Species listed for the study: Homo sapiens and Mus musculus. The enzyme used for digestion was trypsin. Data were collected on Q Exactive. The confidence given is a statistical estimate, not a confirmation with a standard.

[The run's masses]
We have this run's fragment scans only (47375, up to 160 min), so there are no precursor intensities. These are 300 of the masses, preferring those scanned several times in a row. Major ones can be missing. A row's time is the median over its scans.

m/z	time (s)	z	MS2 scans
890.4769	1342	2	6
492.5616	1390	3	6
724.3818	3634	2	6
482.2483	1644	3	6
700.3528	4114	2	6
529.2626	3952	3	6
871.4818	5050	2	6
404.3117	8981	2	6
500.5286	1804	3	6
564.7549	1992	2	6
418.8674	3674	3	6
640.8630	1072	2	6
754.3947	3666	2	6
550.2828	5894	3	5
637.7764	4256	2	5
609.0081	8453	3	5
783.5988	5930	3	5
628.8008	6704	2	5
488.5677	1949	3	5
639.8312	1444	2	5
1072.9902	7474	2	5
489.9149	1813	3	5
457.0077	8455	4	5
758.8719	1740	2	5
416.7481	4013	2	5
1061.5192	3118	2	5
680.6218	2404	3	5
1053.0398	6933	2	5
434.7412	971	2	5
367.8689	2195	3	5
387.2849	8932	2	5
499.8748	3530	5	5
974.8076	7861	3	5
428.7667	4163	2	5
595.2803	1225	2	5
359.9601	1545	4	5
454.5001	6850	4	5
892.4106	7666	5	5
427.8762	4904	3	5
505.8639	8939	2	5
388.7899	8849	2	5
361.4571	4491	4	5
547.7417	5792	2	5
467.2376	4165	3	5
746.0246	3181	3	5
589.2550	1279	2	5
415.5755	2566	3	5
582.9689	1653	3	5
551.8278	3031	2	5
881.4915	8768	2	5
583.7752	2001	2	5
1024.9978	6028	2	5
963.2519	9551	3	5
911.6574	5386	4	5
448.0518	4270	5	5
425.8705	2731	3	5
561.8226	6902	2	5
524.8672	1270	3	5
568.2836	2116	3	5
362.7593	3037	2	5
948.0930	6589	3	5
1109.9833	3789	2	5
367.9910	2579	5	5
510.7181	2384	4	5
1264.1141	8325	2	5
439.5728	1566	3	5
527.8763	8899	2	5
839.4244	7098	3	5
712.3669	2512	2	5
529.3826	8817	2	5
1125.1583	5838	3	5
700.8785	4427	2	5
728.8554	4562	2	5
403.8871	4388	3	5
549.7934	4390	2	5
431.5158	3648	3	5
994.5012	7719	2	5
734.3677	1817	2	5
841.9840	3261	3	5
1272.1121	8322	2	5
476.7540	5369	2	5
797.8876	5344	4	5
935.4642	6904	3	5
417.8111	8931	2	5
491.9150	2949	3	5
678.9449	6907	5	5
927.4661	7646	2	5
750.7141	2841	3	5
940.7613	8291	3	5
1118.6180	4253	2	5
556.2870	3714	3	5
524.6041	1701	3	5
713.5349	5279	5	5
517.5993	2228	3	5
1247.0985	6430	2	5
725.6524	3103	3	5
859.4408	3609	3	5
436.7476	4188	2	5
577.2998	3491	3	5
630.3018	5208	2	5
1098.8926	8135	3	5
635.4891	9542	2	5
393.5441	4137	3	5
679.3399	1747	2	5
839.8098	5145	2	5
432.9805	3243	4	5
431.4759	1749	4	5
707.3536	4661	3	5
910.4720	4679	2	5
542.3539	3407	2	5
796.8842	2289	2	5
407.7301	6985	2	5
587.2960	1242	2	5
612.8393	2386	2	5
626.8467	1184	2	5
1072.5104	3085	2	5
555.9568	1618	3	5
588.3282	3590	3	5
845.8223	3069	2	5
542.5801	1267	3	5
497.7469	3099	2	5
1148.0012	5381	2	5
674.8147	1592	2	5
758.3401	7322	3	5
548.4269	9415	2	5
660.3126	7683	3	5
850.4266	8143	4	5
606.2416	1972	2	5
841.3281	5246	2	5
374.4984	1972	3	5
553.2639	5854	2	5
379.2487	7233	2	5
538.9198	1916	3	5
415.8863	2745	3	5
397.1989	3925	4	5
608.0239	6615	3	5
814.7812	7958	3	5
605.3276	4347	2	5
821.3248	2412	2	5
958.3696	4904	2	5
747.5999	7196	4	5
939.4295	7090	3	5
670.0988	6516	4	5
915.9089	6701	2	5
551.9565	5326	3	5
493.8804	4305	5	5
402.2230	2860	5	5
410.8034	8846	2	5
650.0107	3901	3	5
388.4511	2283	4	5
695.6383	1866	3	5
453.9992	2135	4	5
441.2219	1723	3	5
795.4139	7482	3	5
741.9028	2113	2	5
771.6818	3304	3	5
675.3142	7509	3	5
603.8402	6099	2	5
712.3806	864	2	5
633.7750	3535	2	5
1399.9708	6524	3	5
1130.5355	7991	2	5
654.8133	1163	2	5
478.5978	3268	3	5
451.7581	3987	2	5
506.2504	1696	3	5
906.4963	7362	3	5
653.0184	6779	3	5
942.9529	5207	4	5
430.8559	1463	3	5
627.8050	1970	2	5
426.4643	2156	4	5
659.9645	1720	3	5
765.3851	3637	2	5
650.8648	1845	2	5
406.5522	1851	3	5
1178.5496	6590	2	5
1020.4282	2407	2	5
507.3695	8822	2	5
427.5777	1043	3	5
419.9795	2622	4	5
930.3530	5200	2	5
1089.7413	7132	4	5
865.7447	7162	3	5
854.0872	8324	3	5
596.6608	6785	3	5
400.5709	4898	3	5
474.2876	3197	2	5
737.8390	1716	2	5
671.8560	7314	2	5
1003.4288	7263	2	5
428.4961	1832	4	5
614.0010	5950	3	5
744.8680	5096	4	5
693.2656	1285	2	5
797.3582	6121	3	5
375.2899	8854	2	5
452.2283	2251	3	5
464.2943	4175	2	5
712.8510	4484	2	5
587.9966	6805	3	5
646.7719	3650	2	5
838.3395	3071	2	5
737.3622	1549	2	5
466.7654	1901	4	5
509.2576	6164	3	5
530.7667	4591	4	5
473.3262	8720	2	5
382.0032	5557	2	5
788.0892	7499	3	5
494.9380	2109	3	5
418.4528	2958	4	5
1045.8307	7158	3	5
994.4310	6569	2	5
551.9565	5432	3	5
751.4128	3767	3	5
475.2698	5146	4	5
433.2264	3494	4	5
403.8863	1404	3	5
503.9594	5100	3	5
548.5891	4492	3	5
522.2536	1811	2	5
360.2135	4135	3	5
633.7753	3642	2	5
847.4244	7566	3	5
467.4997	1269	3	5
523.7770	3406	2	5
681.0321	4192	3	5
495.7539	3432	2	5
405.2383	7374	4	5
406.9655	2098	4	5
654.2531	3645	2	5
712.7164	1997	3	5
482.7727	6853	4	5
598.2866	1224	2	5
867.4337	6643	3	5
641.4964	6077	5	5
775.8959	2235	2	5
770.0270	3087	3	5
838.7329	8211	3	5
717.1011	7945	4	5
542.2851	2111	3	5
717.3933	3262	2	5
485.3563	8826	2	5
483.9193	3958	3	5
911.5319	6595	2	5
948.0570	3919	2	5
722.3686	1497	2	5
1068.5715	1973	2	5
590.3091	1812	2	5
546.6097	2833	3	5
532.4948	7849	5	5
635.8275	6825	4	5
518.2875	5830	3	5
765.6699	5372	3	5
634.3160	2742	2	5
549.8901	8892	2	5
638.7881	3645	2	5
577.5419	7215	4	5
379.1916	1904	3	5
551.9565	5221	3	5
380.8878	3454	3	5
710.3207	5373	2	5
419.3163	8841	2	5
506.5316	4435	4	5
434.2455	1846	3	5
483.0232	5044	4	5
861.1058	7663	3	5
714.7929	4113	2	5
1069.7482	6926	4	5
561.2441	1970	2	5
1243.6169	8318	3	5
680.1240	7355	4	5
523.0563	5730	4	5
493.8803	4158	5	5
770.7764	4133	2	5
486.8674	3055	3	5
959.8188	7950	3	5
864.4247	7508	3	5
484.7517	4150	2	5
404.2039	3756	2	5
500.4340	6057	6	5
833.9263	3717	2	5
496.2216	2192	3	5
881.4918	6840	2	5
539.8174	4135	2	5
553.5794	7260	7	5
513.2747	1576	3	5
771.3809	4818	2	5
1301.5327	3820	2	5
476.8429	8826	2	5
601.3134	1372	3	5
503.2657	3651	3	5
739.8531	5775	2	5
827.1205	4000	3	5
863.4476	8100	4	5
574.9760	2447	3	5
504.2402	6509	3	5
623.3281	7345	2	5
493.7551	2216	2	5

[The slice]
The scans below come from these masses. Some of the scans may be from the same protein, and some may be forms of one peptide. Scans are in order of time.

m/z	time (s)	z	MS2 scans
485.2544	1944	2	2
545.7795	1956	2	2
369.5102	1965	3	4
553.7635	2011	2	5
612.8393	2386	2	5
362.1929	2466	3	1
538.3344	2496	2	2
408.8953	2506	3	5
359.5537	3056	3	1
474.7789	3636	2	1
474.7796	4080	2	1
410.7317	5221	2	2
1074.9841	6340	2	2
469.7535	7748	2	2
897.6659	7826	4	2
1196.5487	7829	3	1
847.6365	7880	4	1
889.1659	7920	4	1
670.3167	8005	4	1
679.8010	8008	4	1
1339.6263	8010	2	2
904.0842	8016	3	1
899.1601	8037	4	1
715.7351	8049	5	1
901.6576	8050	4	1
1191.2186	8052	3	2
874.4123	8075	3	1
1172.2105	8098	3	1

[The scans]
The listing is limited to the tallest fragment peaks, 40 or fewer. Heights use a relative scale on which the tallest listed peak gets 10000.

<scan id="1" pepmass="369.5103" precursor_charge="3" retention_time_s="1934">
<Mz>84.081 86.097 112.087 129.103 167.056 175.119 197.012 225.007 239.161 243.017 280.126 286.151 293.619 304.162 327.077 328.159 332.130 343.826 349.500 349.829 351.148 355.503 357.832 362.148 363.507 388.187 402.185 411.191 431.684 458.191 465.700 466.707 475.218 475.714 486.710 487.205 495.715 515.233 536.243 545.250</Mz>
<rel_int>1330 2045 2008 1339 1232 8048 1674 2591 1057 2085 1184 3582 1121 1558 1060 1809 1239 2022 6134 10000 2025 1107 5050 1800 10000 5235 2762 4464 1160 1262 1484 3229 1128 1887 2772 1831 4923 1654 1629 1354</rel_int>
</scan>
Peak annotations: none made
Shortlist: none found

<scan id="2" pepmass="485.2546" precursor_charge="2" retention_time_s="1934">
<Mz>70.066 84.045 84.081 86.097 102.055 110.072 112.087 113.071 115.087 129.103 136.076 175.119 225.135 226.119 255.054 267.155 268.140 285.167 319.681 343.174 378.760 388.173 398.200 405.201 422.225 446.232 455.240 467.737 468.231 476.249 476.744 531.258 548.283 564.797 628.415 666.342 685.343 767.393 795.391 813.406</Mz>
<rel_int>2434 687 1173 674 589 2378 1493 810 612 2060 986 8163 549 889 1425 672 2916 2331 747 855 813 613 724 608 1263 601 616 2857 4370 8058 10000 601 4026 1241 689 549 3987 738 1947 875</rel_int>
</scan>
Peak annotations: [(70.066, "Imm-P"), (84.045, "Imm-E-H2O"), (102.055, "Imm-E"), (110.072, "Imm-H"), (112.087, "Imm-R-NH3"), (175.119, "y_1"), (267.155, "b_2-H2O"), (268.140, "b_2-NH3"), (285.167, "b_2"), (343.174, "y_5++"), (398.200, "b_6++"), (405.201, "b_3-NH3"), (422.225, "b_3"), (476.249, "p-H2O++"), (476.744, "p-NH3++"), (531.258, "y_4-NH3"), (548.283, "y_4"), (666.342, "b_5"), (685.343, "y_5"), (767.393, "a_6"), (795.391, "b_6")]
Shortlist:
1. QRHPFER - 85%
2. another sequence or form - 15%

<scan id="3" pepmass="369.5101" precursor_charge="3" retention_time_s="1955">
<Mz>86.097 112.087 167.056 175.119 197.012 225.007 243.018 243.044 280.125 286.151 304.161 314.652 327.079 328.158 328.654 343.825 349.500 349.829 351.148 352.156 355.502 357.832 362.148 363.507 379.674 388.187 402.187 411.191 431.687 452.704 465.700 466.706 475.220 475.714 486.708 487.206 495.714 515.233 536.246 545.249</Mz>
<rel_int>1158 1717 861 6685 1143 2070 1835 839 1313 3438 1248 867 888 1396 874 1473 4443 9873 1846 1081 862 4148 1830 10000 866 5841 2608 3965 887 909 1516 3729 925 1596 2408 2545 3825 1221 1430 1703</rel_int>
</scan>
Peak annotations: none made
Shortlist: not identified

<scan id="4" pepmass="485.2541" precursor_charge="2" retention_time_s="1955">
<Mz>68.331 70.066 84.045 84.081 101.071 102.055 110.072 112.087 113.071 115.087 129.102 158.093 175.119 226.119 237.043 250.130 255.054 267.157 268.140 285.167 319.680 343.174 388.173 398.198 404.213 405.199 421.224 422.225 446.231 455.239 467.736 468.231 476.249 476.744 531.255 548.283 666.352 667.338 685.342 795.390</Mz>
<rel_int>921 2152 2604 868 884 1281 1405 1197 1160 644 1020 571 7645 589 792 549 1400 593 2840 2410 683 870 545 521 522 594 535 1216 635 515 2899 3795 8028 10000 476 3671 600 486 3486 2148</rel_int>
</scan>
Same precursor as scan 2 and at about the same time. The peaks in common include scan 2's b_3, b_5, b_6, b_6++, y_1, y_4, y_5 and y_5++.
Peak annotations: [(70.066, "Imm-P"), (84.045, "Imm-E-H2O"), (101.071, "a_1"), (102.055, "Imm-E"), (110.072, "Imm-H"), (112.087, "Imm-R-NH3"), (158.093, "y_1-NH3"), (175.119, "y_1"), (267.157, "b_2-H2O"), (268.140, "b_2-NH3"), (285.167, "b_2"), (343.174, "y_5++"), (398.198, "b_6++"), (404.213, "b_3-H2O"), (405.199, "b_3-NH3"), (421.224, "y_6++"), (422.225, "b_3"), (476.249, "p-H2O++"), (476.744, "p-NH3++"), (531.255, "y_4-NH3"), (548.283, "y_4"), (666.352, "b_5"), (685.342, "y_5"), (795.390, "b_6")]
Shortlist:
1. QRHPFER - 98%

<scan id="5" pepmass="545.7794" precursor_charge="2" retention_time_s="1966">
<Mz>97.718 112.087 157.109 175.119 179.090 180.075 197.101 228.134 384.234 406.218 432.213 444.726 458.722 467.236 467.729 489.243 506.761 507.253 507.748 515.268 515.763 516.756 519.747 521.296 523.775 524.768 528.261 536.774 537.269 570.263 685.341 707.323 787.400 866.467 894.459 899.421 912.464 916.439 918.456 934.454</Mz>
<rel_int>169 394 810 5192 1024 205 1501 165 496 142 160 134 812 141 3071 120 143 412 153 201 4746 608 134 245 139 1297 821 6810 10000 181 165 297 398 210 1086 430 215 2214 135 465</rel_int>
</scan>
Against scan 2, this peptide measures about 121.05 Da heavier. The peaks in common include scan 2's y_1. Moved by the same mass, divided by the ion's charge: scan 2's b_6 to 916.439 (b_7 here), b_6++ to 458.722 (b_7++ here).
Peak annotations: [(112.087, "Imm-R-NH3"), (157.109, "y_1-H2O"), (175.119, "y_1"), (228.134, "b_2"), (384.234, "b_3"), (432.213, "y_6++"), (458.722, "b_7++"), (521.296, "b_4"), (536.774, "p-H2O++"), (537.269, "p-NH3++"), (570.263, "y_4"), (707.323, "y_5"), (899.421, "b_7-NH3"), (916.439, "b_7")]
Shortlist:
1. VQRHPFER and a sodium ion in place of a proton (+21.982 Da), position not fixed by the fragments - 90%

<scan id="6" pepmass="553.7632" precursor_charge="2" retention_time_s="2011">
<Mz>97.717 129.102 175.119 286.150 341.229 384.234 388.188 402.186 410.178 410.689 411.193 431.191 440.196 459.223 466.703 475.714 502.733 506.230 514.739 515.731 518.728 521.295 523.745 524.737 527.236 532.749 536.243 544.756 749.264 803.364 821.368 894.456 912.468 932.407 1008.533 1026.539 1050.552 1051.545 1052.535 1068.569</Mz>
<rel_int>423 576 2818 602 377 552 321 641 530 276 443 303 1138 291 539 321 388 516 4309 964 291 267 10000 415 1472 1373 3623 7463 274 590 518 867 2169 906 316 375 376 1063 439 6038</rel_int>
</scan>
Peak annotations: none made
Shortlist: unassigned

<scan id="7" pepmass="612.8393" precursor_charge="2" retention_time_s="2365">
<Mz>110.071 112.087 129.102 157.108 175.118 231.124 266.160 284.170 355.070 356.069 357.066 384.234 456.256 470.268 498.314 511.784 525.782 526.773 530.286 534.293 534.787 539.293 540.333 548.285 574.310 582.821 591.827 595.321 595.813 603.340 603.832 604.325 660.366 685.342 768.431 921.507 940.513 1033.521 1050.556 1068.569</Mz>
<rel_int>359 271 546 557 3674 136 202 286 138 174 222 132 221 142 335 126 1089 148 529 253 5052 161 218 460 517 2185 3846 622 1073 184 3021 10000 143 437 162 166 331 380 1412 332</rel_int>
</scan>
Against scan 2, this peptide measures about 255.17 Da heavier. The peaks in common include that scan's y_1, y_4 and y_5. Shifted by that mass, divided by the ion's charge: that scan's b_2 to 540.333 (b_4 here), b_5 to 921.507 (b_7 here), b_6 to 1050.556 (b_8 here), b_6++ to 525.782 (b_8++ here).
Peak annotations: [(110.071, "Imm-H"), (112.087, "Imm-R-NH3"), (157.108, "y_1-H2O"), (175.118, "y_1"), (384.234, "b_3"), (525.782, "b_8++"), (534.787, "y_8++"), (540.333, "b_4"), (548.285, "y_4"), (603.832, "p-H2O++"), (604.325, "p-NH3++"), (660.366, "b_5-NH3"), (685.342, "y_5"), (921.507, "b_7"), (1033.521, "b_8-NH3"), (1050.556, "b_8"), (1068.569, "y_8")]
Shortlist:
1. RVQRHPFER - 99%

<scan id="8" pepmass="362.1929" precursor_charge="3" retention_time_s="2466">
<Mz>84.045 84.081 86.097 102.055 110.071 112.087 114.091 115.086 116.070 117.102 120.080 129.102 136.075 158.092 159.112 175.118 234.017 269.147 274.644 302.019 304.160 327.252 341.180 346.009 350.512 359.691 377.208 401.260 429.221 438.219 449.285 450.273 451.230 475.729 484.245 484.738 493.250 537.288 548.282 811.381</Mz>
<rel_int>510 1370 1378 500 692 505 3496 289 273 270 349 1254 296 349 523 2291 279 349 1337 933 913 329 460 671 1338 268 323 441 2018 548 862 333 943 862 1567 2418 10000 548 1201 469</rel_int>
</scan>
Against scan 2, the neutral mass is about 115.06 Da heavier. Recurring here: that scan's y_1 and y_4. Shifted by that mass: scan 2's b_3 to 537.288 (b_4 here).
Peak annotations: [(84.045, "Imm-E-H2O"), (102.055, "Imm-E"), (110.071, "Imm-H"), (112.087, "Imm-R-NH3"), (120.080, "Imm-F"), (158.092, "y_1-NH3"), (175.118, "y_1"), (269.147, "b_4++"), (274.644, "y_4++"), (304.160, "y_2"), (429.221, "y_6++"), (438.219, "QRH(ox) internal"), (451.230, "y_3"), (484.245, "y_7-H2O++"), (484.738, "y_7-NH3++"), (493.250, "y_7++"), (537.288, "b_4"), (548.282, "y_4")]
Shortlist:
1. VQRH(ox)PFER - 75%
2. another sequence or form - 25%

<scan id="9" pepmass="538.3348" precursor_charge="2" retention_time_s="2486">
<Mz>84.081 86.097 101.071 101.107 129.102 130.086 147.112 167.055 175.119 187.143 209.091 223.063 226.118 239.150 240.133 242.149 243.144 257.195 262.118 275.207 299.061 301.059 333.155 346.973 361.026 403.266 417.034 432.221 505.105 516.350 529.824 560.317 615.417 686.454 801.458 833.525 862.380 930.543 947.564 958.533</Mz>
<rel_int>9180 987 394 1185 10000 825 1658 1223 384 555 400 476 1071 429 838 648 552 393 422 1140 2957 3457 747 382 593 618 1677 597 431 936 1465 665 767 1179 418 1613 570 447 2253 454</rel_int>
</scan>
Peak annotations: [(84.081, "Imm-K-NH3"), (86.097, "Imm-L/I"), (101.071, "Imm-Q"), (101.107, "a_1"), (129.102, "y_1-H2O"), (130.086, "y_1-NH3"), (147.112, "y_1"), (226.118, "b_2-NH3"), (243.144, "b_2"), (257.195, "y_2-H2O"), (275.207, "y_2"), (333.155, "NFA internal"), (403.266, "y_3"), (432.221, "NFAV internal"), (516.350, "y_4"), (529.824, "p-NH3++"), (560.317, "b_5"), (615.417, "y_5"), (686.454, "y_6"), (801.458, "b_7"), (833.525, "y_7"), (930.543, "y_8-NH3"), (947.564, "y_8")]
Shortlist:
1. KNFAVLQKK - 99%

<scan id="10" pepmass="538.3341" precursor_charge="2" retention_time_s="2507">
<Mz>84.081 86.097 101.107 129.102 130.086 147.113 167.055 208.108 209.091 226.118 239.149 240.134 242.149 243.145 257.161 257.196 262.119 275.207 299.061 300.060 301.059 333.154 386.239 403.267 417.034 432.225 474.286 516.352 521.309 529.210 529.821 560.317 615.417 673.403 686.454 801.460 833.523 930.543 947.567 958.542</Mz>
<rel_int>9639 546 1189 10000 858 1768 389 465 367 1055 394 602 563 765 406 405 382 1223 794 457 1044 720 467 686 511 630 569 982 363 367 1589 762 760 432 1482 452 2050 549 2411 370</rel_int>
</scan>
Same precursor as scan 9 and at about the same time. The peaks in common include scan 9's y_1, y_2, y_3, y_4, y_5, y_6, y_7 and y_8.
Peak annotations: [(84.081, "Imm-K-NH3"), (86.097, "Imm-L/I"), (101.107, "a_1"), (129.102, "y_1-H2O"), (130.086, "y_1-NH3"), (147.113, "y_1"), (226.118, "b_2-NH3"), (242.149, "LQ internal"), (243.145, "b_2"), (257.161, "QK internal"), (257.196, "y_2-H2O"), (262.119, "NF internal"), (275.207, "y_2"), (333.154, "NFA internal"), (386.239, "y_3-NH3"), (403.267, "y_3"), (432.225, "NFAV internal"), (474.286, "y_8++"), (516.352, "y_4"), (529.821, "p-NH3++"), (560.317, "b_5"), (615.417, "y_5"), (673.403, "b_6"), (686.454, "y_6"), (801.460, "b_7"), (833.523, "y_7"), (930.543, "y_8-NH3"), (947.567, "y_8")]
Shortlist:
1. KNFAVLQKK - 99%

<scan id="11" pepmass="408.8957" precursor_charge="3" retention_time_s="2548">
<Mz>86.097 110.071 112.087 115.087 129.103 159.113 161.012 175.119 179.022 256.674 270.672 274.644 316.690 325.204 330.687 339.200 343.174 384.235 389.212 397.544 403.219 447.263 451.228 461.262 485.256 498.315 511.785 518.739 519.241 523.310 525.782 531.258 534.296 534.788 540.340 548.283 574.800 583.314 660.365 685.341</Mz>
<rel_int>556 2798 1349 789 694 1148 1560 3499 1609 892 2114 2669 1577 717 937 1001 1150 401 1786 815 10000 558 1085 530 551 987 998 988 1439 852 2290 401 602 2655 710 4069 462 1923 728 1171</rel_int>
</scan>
Same neutral mass as scan 7, at another charge, but 3 min later. Recurring here: scan 7's b_3, b_4, b_8++, y_1, y_4, y_5 and y_8++.
Peak annotations: [(110.071, "Imm-H"), (112.087, "Imm-R-NH3"), (175.119, "y_1"), (270.672, "b_4++"), (274.644, "y_4++"), (330.687, "b_5-NH3++"), (339.200, "b_5++"), (343.174, "y_5++"), (384.235, "b_3"), (403.219, "p-NH3+++"), (451.228, "y_3"), (461.262, "b_7++"), (485.256, "y_7++"), (523.310, "b_4-NH3"), (525.782, "b_8++"), (531.258, "y_4-NH3"), (534.788, "y_8++"), (540.340, "b_4"), (548.283, "y_4"), (660.365, "b_5-NH3"), (685.341, "y_5")]
Shortlist:
1. RVQRHPFER - 99%

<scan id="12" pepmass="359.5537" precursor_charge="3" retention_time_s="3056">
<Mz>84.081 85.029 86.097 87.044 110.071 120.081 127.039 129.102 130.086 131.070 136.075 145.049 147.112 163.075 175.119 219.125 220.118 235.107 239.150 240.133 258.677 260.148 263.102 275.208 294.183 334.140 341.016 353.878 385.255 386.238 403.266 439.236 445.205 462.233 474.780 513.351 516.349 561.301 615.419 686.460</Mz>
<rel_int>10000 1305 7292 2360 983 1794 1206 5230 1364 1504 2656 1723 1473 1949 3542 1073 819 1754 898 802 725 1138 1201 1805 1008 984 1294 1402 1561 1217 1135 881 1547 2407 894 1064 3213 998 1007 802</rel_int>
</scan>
Compared with scan 9, the neutral mass is about 0.98 Da heavier. The peaks in common include scan 9's y_1, y_2, y_3, y_4, y_5 and y_6. Shifted by that mass: that scan's b_5 to 561.301.
Peak annotations: [(84.081, "Imm-K-NH3"), (86.097, "Imm-L/I"), (120.081, "Imm-F"), (129.102, "y_1-H2O"), (130.086, "y_1-NH3"), (147.112, "y_1"), (258.677, "y_4++"), (275.208, "y_2"), (334.140, "N(deam)FA internal"), (353.878, "p-NH3+++"), (385.255, "y_3-H2O"), (386.238, "y_3-NH3"), (403.266, "y_3"), (445.205, "b_4-NH3"), (462.233, "b_4"), (474.780, "y_8++"), (516.349, "y_4"), (561.301, "b_5"), (615.419, "y_5"), (686.460, "y_6")]
Shortlist:
1. KN(deam)FAVLQKK - 98%

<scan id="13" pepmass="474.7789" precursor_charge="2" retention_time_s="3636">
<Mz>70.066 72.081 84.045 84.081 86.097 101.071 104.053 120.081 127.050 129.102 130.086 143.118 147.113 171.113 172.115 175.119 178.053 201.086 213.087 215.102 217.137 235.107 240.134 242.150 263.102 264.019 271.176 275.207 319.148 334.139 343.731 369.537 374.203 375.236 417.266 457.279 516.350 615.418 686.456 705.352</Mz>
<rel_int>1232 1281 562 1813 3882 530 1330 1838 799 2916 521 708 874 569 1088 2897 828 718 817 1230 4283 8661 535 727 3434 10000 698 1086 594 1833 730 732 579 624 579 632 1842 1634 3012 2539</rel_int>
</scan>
Relative to scan 12, this peptide measures about 128.10 Da lighter. The peaks in common include that scan's y_1, y_2, y_4, y_5 and y_6. Shifted by that mass: that scan's b_4 to 334.139 (b_3 here).
Peak annotations: [(72.081, "Imm-V"), (84.045, "Imm-Q-NH3"), (84.081, "Imm-K-NH3"), (86.097, "Imm-L/I"), (101.071, "Imm-Q"), (120.081, "Imm-F"), (129.102, "y_1-H2O"), (130.086, "y_1-NH3"), (143.118, "AV-CO internal"), (147.113, "y_1"), (171.113, "AV internal"), (235.107, "a_2"), (242.150, "LQ internal"), (263.102, "b_2"), (275.207, "y_2"), (334.139, "b_3"), (343.731, "y_6++"), (417.266, "y_7++"), (516.350, "y_4"), (615.418, "y_5"), (686.456, "y_6")]
Shortlist:
1. N(deam)FAVLQKK - 99%

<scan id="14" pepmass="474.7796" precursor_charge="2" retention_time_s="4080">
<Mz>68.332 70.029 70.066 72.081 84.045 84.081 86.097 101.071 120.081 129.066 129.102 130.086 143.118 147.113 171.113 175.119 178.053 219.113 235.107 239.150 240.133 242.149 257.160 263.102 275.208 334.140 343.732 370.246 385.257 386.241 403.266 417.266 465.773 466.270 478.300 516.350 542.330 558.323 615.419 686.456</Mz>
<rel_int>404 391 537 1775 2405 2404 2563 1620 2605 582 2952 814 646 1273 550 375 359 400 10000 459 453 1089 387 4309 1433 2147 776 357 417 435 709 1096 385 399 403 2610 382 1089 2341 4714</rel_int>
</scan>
Same precursor as scan 13, but 7 min later. Shared peaks include that scan's b_3, y_1, y_2, y_4, y_5, y_6, y_6++ and y_7++.
Peak annotations: [(72.081, "Imm-V"), (84.045, "Imm-Q-NH3"), (84.081, "Imm-K-NH3"), (86.097, "Imm-L/I"), (101.071, "Imm-Q"), (120.081, "Imm-F"), (129.102, "y_1-H2O"), (130.086, "y_1-NH3"), (143.118, "AV-CO internal"), (147.113, "y_1"), (171.113, "AV internal"), (219.113, "FA internal"), (235.107, "a_2"), (242.149, "LQ internal"), (257.160, "QK internal"), (263.102, "b_2"), (275.208, "y_2"), (334.140, "b_3"), (343.732, "y_6++"), (370.246, "LQK internal"), (385.257, "y_3-H2O"), (386.241, "y_3-NH3"), (403.266, "y_3"), (417.266, "y_7++"), (465.773, "p-H2O++"), (466.270, "p-NH3++"), (516.350, "y_4"), (615.419, "y_5"), (686.456, "y_6")]
Shortlist:
1. N(deam)FAVLQKK - 99%

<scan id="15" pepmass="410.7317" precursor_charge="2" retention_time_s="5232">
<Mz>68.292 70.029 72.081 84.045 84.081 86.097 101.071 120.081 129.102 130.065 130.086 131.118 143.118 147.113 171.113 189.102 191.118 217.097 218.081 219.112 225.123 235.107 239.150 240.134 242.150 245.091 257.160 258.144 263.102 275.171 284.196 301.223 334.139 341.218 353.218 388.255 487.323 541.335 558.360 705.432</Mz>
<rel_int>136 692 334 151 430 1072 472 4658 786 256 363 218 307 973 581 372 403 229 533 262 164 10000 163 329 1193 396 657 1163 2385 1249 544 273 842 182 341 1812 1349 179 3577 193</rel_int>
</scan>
Compared with scan 13, this peptide measures about 128.09 Da lighter. Shared peaks include that scan's b_2, b_3 and y_1. Moved by the same mass, divided by the ion's charge: that scan's y_4 to 388.255 (y_3 here), y_5 to 487.323 (y_4 here), y_6 to 558.360 (y_5 here), y_7++ to 353.218 (y_6++ here).
Peak annotations: [(72.081, "Imm-V"), (84.045, "Imm-Q-NH3"), (84.081, "Imm-K-NH3"), (86.097, "Imm-L/I"), (101.071, "Imm-Q"), (120.081, "Imm-F"), (129.102, "y_1-H2O"), (130.086, "y_1-NH3"), (143.118, "AV-CO internal"), (147.113, "y_1"), (171.113, "AV internal"), (191.118, "FA-CO internal"), (219.112, "FA internal"), (235.107, "a_2"), (242.150, "LQ internal"), (245.091, "b_2-H2O"), (257.160, "y_2-H2O"), (258.144, "y_2-NH3"), (263.102, "b_2"), (275.171, "y_2"), (284.196, "AVL internal"), (334.139, "b_3"), (341.218, "VLQ internal"), (353.218, "y_6++"), (388.255, "y_3"), (487.323, "y_4"), (541.335, "y_5-NH3"), (558.360, "y_5"), (705.432, "y_6")]
Shortlist:
1. N(deam)FAVLQK - 99%

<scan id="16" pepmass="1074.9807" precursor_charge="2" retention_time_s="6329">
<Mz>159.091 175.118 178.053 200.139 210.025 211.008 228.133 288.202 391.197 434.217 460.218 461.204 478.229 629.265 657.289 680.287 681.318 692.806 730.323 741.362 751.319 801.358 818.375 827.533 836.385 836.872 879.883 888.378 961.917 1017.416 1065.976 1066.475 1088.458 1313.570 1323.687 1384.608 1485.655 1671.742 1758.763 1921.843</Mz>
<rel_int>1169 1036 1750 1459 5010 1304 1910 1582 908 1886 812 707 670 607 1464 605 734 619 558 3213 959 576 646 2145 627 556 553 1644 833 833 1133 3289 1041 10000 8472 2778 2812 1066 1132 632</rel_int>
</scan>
Peak annotations: [(159.091, "Imm-W"), (175.118, "y_1"), (200.139, "a_2"), (228.133, "b_2"), (391.197, "b_3"), (434.217, "y_3"), (460.218, "b_4-H2O"), (461.204, "b_4-NH3"), (478.229, "b_4"), (657.289, "y_11++"), (680.287, "y_5"), (692.806, "y_12++"), (751.319, "y_6"), (818.375, "b_7-H2O"), (836.385, "b_7"), (879.883, "y_15++"), (888.378, "y_7"), (1017.416, "y_8"), (1065.976, "p-H2O++"), (1066.475, "p-NH3++"), (1088.458, "y_9"), (1313.570, "y_11"), (1384.608, "y_12"), (1485.655, "y_13"), (1671.742, "y_14"), (1758.763, "y_15"), (1921.843, "y_16")]
Shortlist:
1. QVYSWTAPQAEHAMDC(cam)VR - 99%

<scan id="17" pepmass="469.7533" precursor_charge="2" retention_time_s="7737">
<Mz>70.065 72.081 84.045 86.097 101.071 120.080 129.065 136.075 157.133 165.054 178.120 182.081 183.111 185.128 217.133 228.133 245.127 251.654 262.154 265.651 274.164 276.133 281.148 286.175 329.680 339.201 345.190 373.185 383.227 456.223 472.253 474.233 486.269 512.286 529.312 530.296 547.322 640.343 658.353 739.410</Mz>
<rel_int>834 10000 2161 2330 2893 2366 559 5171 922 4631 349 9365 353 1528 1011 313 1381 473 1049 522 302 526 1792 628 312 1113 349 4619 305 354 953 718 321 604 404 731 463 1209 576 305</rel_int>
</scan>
Peak annotations: [(70.065, "Imm-P"), (72.081, "Imm-V"), (84.045, "Imm-Q-NH3"), (86.097, "Imm-L/I"), (101.071, "Imm-Q"), (120.080, "Imm-F"), (136.075, "Imm-Y"), (157.133, "a_2"), (182.081, "y_1"), (185.128, "b_2"), (217.133, "PF-CO internal"), (228.133, "QV internal"), (245.127, "PF internal"), (276.133, "FQ internal"), (281.148, "y_2"), (286.175, "b_3"), (373.185, "PFQ internal"), (383.227, "b_4"), (472.253, "PFQV internal"), (474.233, "TPFQ internal"), (512.286, "b_5-H2O"), (530.296, "b_5"), (640.343, "b_6-H2O"), (658.353, "b_6"), (739.410, "b_7-H2O")]
Shortlist:
1. IATPFQVY - 99%

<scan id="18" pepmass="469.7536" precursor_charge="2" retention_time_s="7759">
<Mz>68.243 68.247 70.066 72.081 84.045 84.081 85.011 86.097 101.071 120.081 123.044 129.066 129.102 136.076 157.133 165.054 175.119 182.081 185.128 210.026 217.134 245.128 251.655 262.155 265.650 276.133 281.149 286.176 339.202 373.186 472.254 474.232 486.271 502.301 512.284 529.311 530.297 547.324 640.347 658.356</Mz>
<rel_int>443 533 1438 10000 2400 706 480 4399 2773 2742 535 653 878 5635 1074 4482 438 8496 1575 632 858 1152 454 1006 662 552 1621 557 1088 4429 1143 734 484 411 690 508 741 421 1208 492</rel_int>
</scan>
The same precursor as scan 17 and at about the same time. The peaks in common include that scan's b_2, b_3, b_5, b_6, y_1 and y_2.
Peak annotations: [(70.066, "Imm-P"), (72.081, "Imm-V"), (84.045, "Imm-Q-NH3"), (86.097, "Imm-L/I"), (101.071, "Imm-Q"), (120.081, "Imm-F"), (136.076, "Imm-Y"), (157.133, "a_2"), (182.081, "y_1"), (185.128, "b_2"), (217.134, "PF-CO internal"), (245.128, "PF internal"), (276.133, "FQ internal"), (281.149, "y_2"), (286.176, "b_3"), (373.186, "PFQ internal"), (472.254, "PFQV internal"), (474.232, "TPFQ internal"), (502.301, "a_5"), (512.284, "b_5-H2O"), (530.297, "b_5"), (640.347, "b_6-H2O"), (658.356, "b_6")]
Shortlist:
1. IATPFQVY - 98%

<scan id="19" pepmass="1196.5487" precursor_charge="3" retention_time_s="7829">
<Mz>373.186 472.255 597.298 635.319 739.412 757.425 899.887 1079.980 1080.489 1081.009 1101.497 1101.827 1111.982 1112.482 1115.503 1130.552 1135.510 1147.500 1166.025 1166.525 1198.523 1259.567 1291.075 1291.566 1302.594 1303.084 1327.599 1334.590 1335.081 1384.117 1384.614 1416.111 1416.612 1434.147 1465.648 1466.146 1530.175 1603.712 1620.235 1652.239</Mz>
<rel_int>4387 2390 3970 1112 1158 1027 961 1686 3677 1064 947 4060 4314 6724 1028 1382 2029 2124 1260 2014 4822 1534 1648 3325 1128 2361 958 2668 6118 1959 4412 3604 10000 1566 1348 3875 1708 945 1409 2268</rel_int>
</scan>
Peak annotations: [(373.186, "PFQ internal"), (472.255, "PFQV internal"), (597.298, "y_5"), (635.319, "PFQVY internal"), (739.412, "b_7-H2O"), (757.425, "b_7"), (1079.980, "y_19-CH4SO++"), (1080.489, "y_19-CH4SO++ isotope"), (1101.497, "y_28+++"), (1111.982, "y_19++"), (1112.482, "y_19++ isotope"), (1115.503, "y_20-CH4SO++"), (1147.500, "y_20++"), (1291.075, "y_22++"), (1291.566, "y_22++ isotope"), (1327.599, "y_11"), (1334.590, "y_23++"), (1335.081, "y_23++ isotope"), (1384.117, "y_24-CH4SO++"), (1384.614, "y_24-CH4SO++ isotope"), (1416.111, "y_24++"), (1416.612, "y_24++ isotope"), (1465.648, "y_25++"), (1466.146, "y_25++ isotope")]
Shortlist:
1. IATPFQVYSWTAPQAEHAM(ox)DC(cam)VRAEDAYTSR - 90%

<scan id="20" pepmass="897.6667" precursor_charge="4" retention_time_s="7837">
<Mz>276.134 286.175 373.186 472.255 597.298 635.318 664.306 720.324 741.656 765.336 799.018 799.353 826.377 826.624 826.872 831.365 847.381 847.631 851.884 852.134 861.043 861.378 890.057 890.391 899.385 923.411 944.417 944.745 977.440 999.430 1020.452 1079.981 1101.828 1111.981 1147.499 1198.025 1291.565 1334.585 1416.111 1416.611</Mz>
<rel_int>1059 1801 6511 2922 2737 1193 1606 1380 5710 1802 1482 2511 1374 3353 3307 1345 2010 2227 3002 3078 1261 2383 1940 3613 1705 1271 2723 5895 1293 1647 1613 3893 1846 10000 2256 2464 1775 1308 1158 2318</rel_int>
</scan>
Same neutral mass as scan 19, in a different charge state and at about the same time. Shared peaks include scan 19's y_5, y_19++, y_20++, y_23++ and y_24++.
Peak annotations: [(276.134, "FQ internal"), (286.175, "b_3"), (373.186, "PFQ internal"), (472.255, "PFQV internal"), (597.298, "y_5"), (635.318, "PFQVY internal"), (664.306, "y_11++"), (741.656, "y_19+++"), (765.336, "y_20+++"), (799.018, "y_21+++"), (799.353, "y_21+++ isotope"), (861.043, "y_22+++"), (861.378, "y_22+++ isotope"), (890.057, "y_23+++"), (890.391, "y_23+++ isotope"), (899.385, "y_15++"), (944.417, "y_24+++"), (944.745, "y_24+++ isotope"), (977.440, "y_25+++"), (999.430, "y_17++"), (1079.981, "y_19-CH4SO++"), (1111.981, "y_19++"), (1147.499, "y_20++"), (1198.025, "y_21++"), (1334.585, "y_23++"), (1416.111, "y_24++"), (1416.611, "y_24++ isotope")]
Shortlist:
1. IATPFQVYSWTAPQAEHAM(ox)DC(cam)VRAEDAYTSR - 90%

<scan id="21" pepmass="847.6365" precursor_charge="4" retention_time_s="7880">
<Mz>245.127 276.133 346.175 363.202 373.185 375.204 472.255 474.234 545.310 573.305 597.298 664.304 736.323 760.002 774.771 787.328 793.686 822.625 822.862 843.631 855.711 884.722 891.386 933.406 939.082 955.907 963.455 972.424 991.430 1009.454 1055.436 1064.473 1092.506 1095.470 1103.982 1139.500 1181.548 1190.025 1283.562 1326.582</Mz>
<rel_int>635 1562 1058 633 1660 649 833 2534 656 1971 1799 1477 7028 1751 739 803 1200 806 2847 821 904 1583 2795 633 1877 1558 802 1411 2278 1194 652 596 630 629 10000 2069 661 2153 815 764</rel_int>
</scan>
Peak annotations: [(245.127, "PF internal"), (276.133, "FQ internal"), (346.175, "b_3"), (373.185, "PFQ internal"), (375.204, "FQV internal"), (472.255, "PFQV internal"), (474.234, "b_4"), (545.310, "a_5"), (573.305, "b_5"), (597.298, "y_5"), (664.304, "y_11++"), (736.323, "y_19+++"), (760.002, "y_20+++"), (793.686, "y_21+++"), (822.862, "y_14++"), (855.711, "y_22+++"), (884.722, "y_23+++"), (891.386, "y_15++"), (939.082, "y_24+++"), (955.907, "y_16++"), (991.430, "y_17++"), (1092.506, "b_9-H2O"), (1095.470, "y_19-NH3++"), (1103.982, "y_19++"), (1139.500, "y_20++"), (1190.025, "y_21++"), (1326.582, "y_23++")]
Shortlist:
1. TPFQVYSWTAPQAEHAMDC(cam)VRAEDAYTSR - 99%

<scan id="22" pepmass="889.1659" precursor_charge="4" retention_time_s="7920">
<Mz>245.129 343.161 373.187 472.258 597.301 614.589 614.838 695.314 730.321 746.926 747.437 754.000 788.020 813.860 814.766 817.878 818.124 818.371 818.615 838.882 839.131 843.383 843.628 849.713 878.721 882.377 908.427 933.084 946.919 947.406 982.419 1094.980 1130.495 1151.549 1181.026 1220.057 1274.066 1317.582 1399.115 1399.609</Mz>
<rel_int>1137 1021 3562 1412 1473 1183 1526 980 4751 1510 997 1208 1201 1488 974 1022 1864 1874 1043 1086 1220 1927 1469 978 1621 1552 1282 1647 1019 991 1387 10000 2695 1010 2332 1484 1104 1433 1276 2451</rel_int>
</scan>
Peak annotations: [(245.129, "y_2-NH3"), (373.187, "PFQ internal"), (472.258, "PFQV internal"), (597.301, "y_5"), (730.321, "y_19+++"), (754.000, "y_20+++"), (813.860, "y_14++"), (817.878, "y_28++++"), (818.124, "y_28++++ isotope"), (818.371, "y_28++++ 2nd isotope"), (818.615, "y_28++++ 3rd isotope"), (849.713, "y_22+++"), (878.721, "y_23+++"), (882.377, "y_15++"), (933.084, "y_24+++"), (946.919, "y_16++"), (982.419, "y_17++"), (1094.980, "y_19++"), (1130.495, "y_20++"), (1181.026, "y_21++"), (1274.066, "y_22++"), (1317.582, "y_23++"), (1399.115, "y_24++"), (1399.609, "y_24++ isotope")]
Shortlist:
1. IATPFQVYSWTAPQAEHAMD(-h2o)C(cam)VRAEDAYTSR - 20%
2. IATPFQVYSWTAPQAEHAMDC(cam)VRAED(-h2o)AYTSR - 10%
3. IATPFQVYSWTAPQAEHAMDC(cam)VRAE(-h2o)DAYTSR - 5%
4. another sequence or form - 65%

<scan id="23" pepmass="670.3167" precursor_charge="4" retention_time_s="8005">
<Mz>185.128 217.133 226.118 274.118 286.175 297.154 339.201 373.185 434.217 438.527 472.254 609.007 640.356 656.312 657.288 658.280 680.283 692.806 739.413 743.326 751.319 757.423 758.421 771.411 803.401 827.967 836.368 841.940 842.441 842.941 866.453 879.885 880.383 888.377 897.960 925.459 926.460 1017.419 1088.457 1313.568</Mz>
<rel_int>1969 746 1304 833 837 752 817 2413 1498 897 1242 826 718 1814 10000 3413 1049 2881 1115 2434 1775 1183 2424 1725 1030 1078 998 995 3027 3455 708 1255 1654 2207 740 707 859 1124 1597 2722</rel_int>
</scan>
Against scan 16, this peptide measures about 529.29 Da heavier. The peaks in common include that scan's y_6, y_7, y_8, y_9, y_11, y_11++, y_12++ and y_15++. Moved by the same mass: scan 16's b_2 to 757.423 (b_7 here).
Peak annotations: [(185.128, "b_2"), (226.118, "PQ internal"), (274.118, "SW internal"), (286.175, "b_3"), (297.154, "APQ internal"), (373.185, "PFQ internal"), (434.217, "y_3"), (438.527, "y_11+++"), (472.254, "PFQV internal"), (657.288, "y_11++"), (680.283, "y_5"), (692.806, "y_12++"), (739.413, "b_7-H2O"), (743.326, "y_13++"), (751.319, "y_6"), (757.423, "b_7"), (836.368, "y_14++"), (879.885, "y_15++"), (880.383, "y_15++ isotope"), (888.377, "y_7"), (1017.419, "y_8"), (1088.457, "y_9"), (1313.568, "y_11")]
Shortlist:
1. IATPFQVYSWTAPQAEHAMDC(cam)VR - 99%

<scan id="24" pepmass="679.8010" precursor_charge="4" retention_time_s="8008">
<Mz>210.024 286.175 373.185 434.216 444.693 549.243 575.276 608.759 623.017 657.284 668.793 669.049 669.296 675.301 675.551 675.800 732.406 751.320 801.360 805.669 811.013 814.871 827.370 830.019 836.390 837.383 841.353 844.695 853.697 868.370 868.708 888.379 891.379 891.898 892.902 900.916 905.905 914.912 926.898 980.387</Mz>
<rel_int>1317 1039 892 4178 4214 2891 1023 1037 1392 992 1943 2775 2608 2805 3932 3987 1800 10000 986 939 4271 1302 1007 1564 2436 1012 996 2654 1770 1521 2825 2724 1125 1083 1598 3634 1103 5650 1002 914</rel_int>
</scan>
Peak annotations: none made
Shortlist: none found

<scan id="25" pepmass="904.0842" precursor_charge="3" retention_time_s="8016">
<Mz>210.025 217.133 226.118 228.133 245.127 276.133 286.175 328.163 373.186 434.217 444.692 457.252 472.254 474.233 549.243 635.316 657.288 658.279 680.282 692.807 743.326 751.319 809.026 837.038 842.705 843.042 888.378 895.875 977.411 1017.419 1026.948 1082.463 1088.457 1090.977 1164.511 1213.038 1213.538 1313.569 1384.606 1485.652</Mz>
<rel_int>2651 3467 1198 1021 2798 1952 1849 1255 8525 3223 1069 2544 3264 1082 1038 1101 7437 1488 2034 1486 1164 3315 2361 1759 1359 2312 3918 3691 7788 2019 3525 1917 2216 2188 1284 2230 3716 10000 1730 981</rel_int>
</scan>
Relative to scan 23, this peptide measures about 31.99 Da heavier. Shared peaks include scan 23's y_6, y_7, y_8, y_9, y_11, y_11++, y_12++ and y_13++. Moved by the same mass, divided by the ion's charge: that scan's y_15++ to 895.875.
Peak annotations: [(217.133, "PF-CO internal"), (226.118, "PQ internal"), (228.133, "QV internal"), (245.127, "PF internal"), (276.133, "FQ internal"), (286.175, "b_3"), (373.186, "PFQ internal"), (434.217, "y_3"), (444.692, "y_7++"), (472.254, "PFQV internal"), (474.233, "TPFQ internal"), (549.243, "y_4"), (635.316, "PFQVY internal"), (657.288, "y_11++"), (680.282, "y_5"), (692.807, "y_12++"), (743.326, "y_13++"), (751.319, "y_6"), (809.026, "y_20+++"), (842.705, "y_21+++"), (843.042, "y_21+++ isotope"), (888.378, "y_7"), (895.875, "y_15++"), (977.411, "y_16++"), (1017.419, "y_8"), (1026.948, "y_17++"), (1082.463, "y_18-NH3++"), (1088.457, "y_9"), (1090.977, "y_18++"), (1164.511, "y_19++"), (1213.038, "y_20++"), (1213.538, "y_20++ isotope"), (1313.569, "y_11"), (1384.606, "y_12"), (1485.652, "y_13")]
Shortlist:
1. IATPFQVYSW(diox)TAPQAEHAMDC(cam)VR - 90%

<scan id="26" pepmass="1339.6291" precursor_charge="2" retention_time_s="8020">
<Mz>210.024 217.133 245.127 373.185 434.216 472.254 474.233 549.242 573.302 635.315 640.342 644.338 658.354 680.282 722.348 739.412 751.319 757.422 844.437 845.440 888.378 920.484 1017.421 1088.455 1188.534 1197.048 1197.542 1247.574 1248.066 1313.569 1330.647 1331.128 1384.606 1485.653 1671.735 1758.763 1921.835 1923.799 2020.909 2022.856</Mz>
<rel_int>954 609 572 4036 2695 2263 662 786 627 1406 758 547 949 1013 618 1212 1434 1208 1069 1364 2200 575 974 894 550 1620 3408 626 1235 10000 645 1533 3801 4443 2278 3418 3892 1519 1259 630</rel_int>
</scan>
Same neutral mass as scan 23, in a different charge state and at about the same time. The peaks in common include that scan's b_7, y_3, y_5, y_6, y_7, y_8, y_9 and y_11.
Peak annotations: [(217.133, "PF-CO internal"), (245.127, "PF internal"), (373.185, "PFQ internal"), (434.216, "y_3"), (472.254, "PFQV internal"), (474.233, "TPFQ internal"), (549.242, "y_4"), (635.315, "PFQVY internal"), (640.342, "b_6-H2O"), (658.354, "b_6"), (680.282, "y_5"), (722.348, "PFQVYS internal"), (739.412, "b_7-H2O"), (751.319, "y_6"), (757.422, "b_7"), (888.378, "y_7"), (920.484, "b_8"), (1017.421, "y_8"), (1088.455, "y_9"), (1188.534, "y_20-NH3++"), (1197.048, "y_20++"), (1197.542, "y_20++ isotope"), (1247.574, "y_21++"), (1248.066, "y_21++ isotope"), (1313.569, "y_11"), (1384.606, "y_12"), (1485.653, "y_13"), (1671.735, "y_14"), (1758.763, "y_15"), (1921.835, "y_16"), (2020.909, "y_17")]
Shortlist:
1. IATPFQVYSWTAPQAEHAMDC(cam)VR - 99%

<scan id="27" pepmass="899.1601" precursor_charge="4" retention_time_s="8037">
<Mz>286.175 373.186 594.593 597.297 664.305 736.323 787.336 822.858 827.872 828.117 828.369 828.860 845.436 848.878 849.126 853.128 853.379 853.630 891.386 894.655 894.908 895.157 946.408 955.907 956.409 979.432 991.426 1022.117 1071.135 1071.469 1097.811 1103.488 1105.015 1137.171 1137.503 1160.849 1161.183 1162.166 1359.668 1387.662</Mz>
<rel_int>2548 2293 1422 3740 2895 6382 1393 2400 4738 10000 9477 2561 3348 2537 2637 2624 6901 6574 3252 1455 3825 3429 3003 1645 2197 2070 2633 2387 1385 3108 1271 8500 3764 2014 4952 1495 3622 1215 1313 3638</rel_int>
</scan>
Peak annotations: none made
Shortlist: none found

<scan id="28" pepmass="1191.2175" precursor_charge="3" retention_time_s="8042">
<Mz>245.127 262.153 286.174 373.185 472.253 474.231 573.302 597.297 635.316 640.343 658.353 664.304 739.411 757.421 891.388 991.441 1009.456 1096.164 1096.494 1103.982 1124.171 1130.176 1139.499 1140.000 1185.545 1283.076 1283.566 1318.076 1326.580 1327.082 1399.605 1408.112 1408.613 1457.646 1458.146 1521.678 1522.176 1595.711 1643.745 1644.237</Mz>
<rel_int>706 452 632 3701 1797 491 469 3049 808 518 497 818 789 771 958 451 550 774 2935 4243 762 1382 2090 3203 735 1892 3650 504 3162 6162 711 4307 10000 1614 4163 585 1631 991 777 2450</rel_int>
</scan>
Compared with scan 19, the neutral mass is about 15.99 Da lighter. The peaks in common include scan 19's b_7 and y_5. Shifted by that mass, divided by the ion's charge: that scan's y_19++ to 1103.982, y_20++ to 1139.499, y_22++ to 1283.076, y_23++ to 1326.580, y_24++ to 1408.112.
Peak annotations: [(245.127, "y_2-NH3"), (262.153, "y_2"), (286.174, "b_3"), (373.185, "PFQ internal"), (472.253, "PFQV internal"), (474.231, "TPFQ internal"), (597.297, "y_5"), (635.316, "PFQVY internal"), (640.343, "b_6-H2O"), (658.353, "b_6"), (664.304, "y_11++"), (739.411, "b_7-H2O"), (757.421, "b_7"), (891.388, "y_15++"), (991.441, "y_17++"), (1096.164, "y_28+++"), (1096.494, "y_28+++ isotope"), (1103.982, "y_19++"), (1139.499, "y_20++"), (1140.000, "y_20++ isotope"), (1185.545, "p-NH3+++"), (1283.076, "y_22++"), (1318.076, "y_23-NH3++"), (1326.580, "y_23++"), (1327.082, "y_23++ isotope"), (1399.605, "y_24-NH3++"), (1408.112, "y_24++"), (1408.613, "y_24++ isotope"), (1457.646, "y_25++"), (1458.146, "y_25++ isotope"), (1521.678, "y_26++"), (1522.176, "y_26++ isotope"), (1643.745, "y_28++"), (1644.237, "y_28++ isotope")]
Shortlist:
1. IATPFQVYSWTAPQAEHAMDC(cam)VRAEDAYTSR - 90%

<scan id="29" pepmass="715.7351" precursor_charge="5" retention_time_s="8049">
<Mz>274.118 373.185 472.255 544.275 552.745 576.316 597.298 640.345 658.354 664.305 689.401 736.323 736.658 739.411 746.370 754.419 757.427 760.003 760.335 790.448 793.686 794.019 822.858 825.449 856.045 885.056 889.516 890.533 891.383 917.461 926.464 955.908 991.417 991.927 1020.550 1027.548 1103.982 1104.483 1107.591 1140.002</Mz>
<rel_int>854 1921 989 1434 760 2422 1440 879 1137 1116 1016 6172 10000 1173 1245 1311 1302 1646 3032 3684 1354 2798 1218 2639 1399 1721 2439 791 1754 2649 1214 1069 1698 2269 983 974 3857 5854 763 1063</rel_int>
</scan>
Peak annotations: [(373.185, "PFQ internal"), (472.255, "PFQV internal"), (597.298, "y_5"), (640.345, "b_6-H2O"), (658.354, "b_6"), (664.305, "y_11++"), (736.323, "y_19+++"), (736.658, "y_19+++ isotope"), (739.411, "b_7-H2O"), (757.427, "b_7"), (760.003, "y_20+++"), (760.335, "y_20+++ isotope"), (793.686, "y_21+++"), (794.019, "y_21+++ isotope"), (822.858, "y_14++"), (891.383, "y_15++"), (955.908, "y_16++"), (1103.982, "y_19++"), (1104.483, "y_19++ isotope")]
Shortlist:
1. IATPFQVYSWTAPQAEHAMDC(cam)VRAEDAYTSR isolated at M+3 - 85%
2. another sequence or form - 15%

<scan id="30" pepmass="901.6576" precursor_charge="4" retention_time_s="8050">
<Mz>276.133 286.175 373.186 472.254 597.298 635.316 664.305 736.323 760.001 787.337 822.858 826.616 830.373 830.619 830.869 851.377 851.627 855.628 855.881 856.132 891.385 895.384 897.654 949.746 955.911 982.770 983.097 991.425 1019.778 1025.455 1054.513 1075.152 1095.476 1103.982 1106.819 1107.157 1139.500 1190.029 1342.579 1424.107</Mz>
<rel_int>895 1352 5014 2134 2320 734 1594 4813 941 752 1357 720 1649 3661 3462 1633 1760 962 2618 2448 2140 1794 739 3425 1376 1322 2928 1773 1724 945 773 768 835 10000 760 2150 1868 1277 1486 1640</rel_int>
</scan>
Compared with scan 28, the neutral mass is about 31.97 Da heavier. Recurring here: that scan's b_3, y_5, y_11++, y_15++, y_17++, y_19++ and y_20++. Shifted by that mass, divided by the ion's charge: that scan's y_23++ to 1342.579, y_24++ to 1424.107, y_28+++ to 1106.819.
Peak annotations: [(276.133, "FQ internal"), (286.175, "b_3"), (373.186, "PFQ internal"), (472.254, "PFQV internal"), (597.298, "y_5"), (635.316, "PFQVY internal"), (664.305, "y_11++"), (736.323, "y_19+++"), (760.001, "y_20+++"), (787.337, "y_13++"), (822.858, "y_14++"), (830.373, "y_28++++"), (830.619, "y_28++++ isotope"), (830.869, "y_28++++ 2nd isotope"), (855.628, "y_29++++"), (855.881, "y_29++++ isotope"), (856.132, "y_29++++ 2nd isotope"), (891.385, "y_15++"), (895.384, "y_23+++"), (949.746, "y_24+++"), (955.911, "y_16++"), (982.770, "y_25+++"), (983.097, "y_25+++ isotope"), (991.425, "y_17++"), (1025.455, "y_26+++"), (1095.476, "y_19-NH3++"), (1103.982, "y_19++"), (1106.819, "y_28+++"), (1107.157, "y_28+++ isotope"), (1139.500, "y_20++"), (1190.029, "y_21++"), (1342.579, "y_23++"), (1424.107, "y_24++")]
Shortlist:
1. IATPFQVYSW(diox)TAPQAEHAMDC(cam)VRAEDAYTSR - 85%
2. another sequence or form - 15%

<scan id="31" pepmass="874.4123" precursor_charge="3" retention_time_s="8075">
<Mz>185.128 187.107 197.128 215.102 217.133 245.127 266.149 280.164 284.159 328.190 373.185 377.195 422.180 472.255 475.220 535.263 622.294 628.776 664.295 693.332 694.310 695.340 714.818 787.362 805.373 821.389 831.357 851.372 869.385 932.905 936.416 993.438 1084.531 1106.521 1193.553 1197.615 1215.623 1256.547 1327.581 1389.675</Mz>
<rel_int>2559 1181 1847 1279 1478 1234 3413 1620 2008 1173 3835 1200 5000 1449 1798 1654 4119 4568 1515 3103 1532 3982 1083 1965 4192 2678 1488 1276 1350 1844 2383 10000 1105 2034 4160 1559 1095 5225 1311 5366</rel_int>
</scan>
Relative to scan 23, the neutral mass is about 57.02 Da lighter. The peaks in common include that scan's b_2. Moved by the same mass, divided by the ion's charge: scan 23's y_3 to 377.195, y_7 to 831.357, y_11 to 1256.547, y_11++ to 628.776, y_12++ to 664.295.
Peak annotations: [(185.128, "b_2"), (373.185, "PFQ internal"), (377.195, "y_3"), (472.255, "PFQV internal"), (628.776, "y_11++"), (664.295, "y_12++"), (714.818, "y_13++"), (831.357, "y_7"), (851.372, "y_15++"), (932.905, "y_16++"), (1256.547, "y_11"), (1327.581, "y_12")]
Shortlist:
1. IATPFQVYSWTAPQAEHAMDCVR - 90%

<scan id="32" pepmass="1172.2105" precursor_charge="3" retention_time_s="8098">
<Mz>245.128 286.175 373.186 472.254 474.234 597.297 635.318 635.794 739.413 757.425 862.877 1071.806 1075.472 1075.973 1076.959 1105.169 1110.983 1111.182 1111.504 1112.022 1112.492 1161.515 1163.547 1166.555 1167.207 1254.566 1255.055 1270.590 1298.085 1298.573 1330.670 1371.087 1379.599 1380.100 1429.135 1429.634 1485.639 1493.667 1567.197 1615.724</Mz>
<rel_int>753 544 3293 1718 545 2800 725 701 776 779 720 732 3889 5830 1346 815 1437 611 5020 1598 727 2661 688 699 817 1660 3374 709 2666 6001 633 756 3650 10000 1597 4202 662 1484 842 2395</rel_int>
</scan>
Against scan 28, the neutral mass is about 57.02 Da lighter. Recurring here: scan 28's b_3, b_7 and y_5. Shifted by that mass, divided by the ion's charge: scan 28's y_11++ to 635.794, y_15++ to 862.877, y_19++ to 1075.472, y_20++ to 1110.983, y_22++ to 1254.566.
Peak annotations: [(245.128, "y_2-NH3"), (286.175, "b_3"), (373.186, "PFQ internal"), (472.254, "PFQV internal"), (474.234, "TPFQ internal"), (597.297, "y_5"), (635.318, "PFQVY internal"), (635.794, "y_11++"), (739.413, "b_7-H2O"), (757.425, "b_7"), (862.877, "y_15++"), (1075.472, "y_19++"), (1075.973, "y_19++ isotope"), (1110.983, "y_20++"), (1161.515, "y_21++"), (1254.566, "y_22++"), (1270.590, "y_11"), (1298.085, "y_23++"), (1371.087, "y_24-NH3++"), (1379.599, "y_24++"), (1380.100, "y_24++ isotope"), (1429.135, "y_25++"), (1429.634, "y_25++ isotope")]
Shortlist:
1. IATPFQVYSWTAPQAEHAMDCVRAEDAYTSR - 90%

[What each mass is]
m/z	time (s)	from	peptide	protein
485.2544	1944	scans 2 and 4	QRHPFER	Cluh
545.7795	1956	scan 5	VQRHPFER plus a sodium ion in place of a proton (+21.982 Da), site not determined	Cluh
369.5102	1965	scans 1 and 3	unknown	-
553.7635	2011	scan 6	unknown	-
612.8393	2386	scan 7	RVQRHPFER	Cluh
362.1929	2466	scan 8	VQRH(ox)PFER (uncertain)	Cluh, if the peptide is right
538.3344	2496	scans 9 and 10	KNFAVLQKK	Cluh
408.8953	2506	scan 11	RVQRHPFER	Cluh
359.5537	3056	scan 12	KN(deam)FAVLQKK	Cluh
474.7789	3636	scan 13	N(deam)FAVLQKK	Cluh
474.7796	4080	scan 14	N(deam)FAVLQKK	Cluh
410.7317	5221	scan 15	N(deam)FAVLQK	Cluh
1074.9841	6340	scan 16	QVYSWTAPQAEHAMDC(cam)VR	Cluh
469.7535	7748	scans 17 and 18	IATPFQVY	Cluh
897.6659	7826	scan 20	IATPFQVYSWTAPQAEHAM(ox)DC(cam)VRAEDAYTSR	Cluh
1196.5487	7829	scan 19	IATPFQVYSWTAPQAEHAM(ox)DC(cam)VRAEDAYTSR	Cluh
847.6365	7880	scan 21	TPFQVYSWTAPQAEHAMDC(cam)VRAEDAYTSR	Cluh
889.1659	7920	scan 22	IATPFQVYSWTAPQAEHAMD(-h2o)C(cam)VRAEDAYTSR (only a guess)	Cluh, if the peptide is right
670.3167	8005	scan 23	IATPFQVYSWTAPQAEHAMDC(cam)VR	Cluh
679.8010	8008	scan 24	unknown	-
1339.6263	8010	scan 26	IATPFQVYSWTAPQAEHAMDC(cam)VR	Cluh
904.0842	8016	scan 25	IATPFQVYSW(diox)TAPQAEHAMDC(cam)VR	Cluh
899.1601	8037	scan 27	unknown	-
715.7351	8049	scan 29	IATPFQVYSWTAPQAEHAMDC(cam)VRAEDAYTSR isolated at M+3	Cluh
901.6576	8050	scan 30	IATPFQVYSW(diox)TAPQAEHAMDC(cam)VRAEDAYTSR	Cluh
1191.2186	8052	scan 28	IATPFQVYSWTAPQAEHAMDC(cam)VRAEDAYTSR	Cluh
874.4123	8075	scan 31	IATPFQVYSWTAPQAEHAMDCVR	Cluh
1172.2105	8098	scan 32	IATPFQVYSWTAPQAEHAMDCVRAEDAYTSR	Cluh

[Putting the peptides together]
- Scans 2, 4, 5, 7, 9, 10, 11, 12, 13, 14, 15, 16, 17, 18, 19, 20, 21, 23, 25, 26, 28, 29, 30, 31 and 32: 11 peptides of Clustered mitochondria protein homolog (Cluh, Q5SW19, Mus musculus). These scans cover residues 295-343 of its 1315 residues. Scans 8 and 22 may belong here too.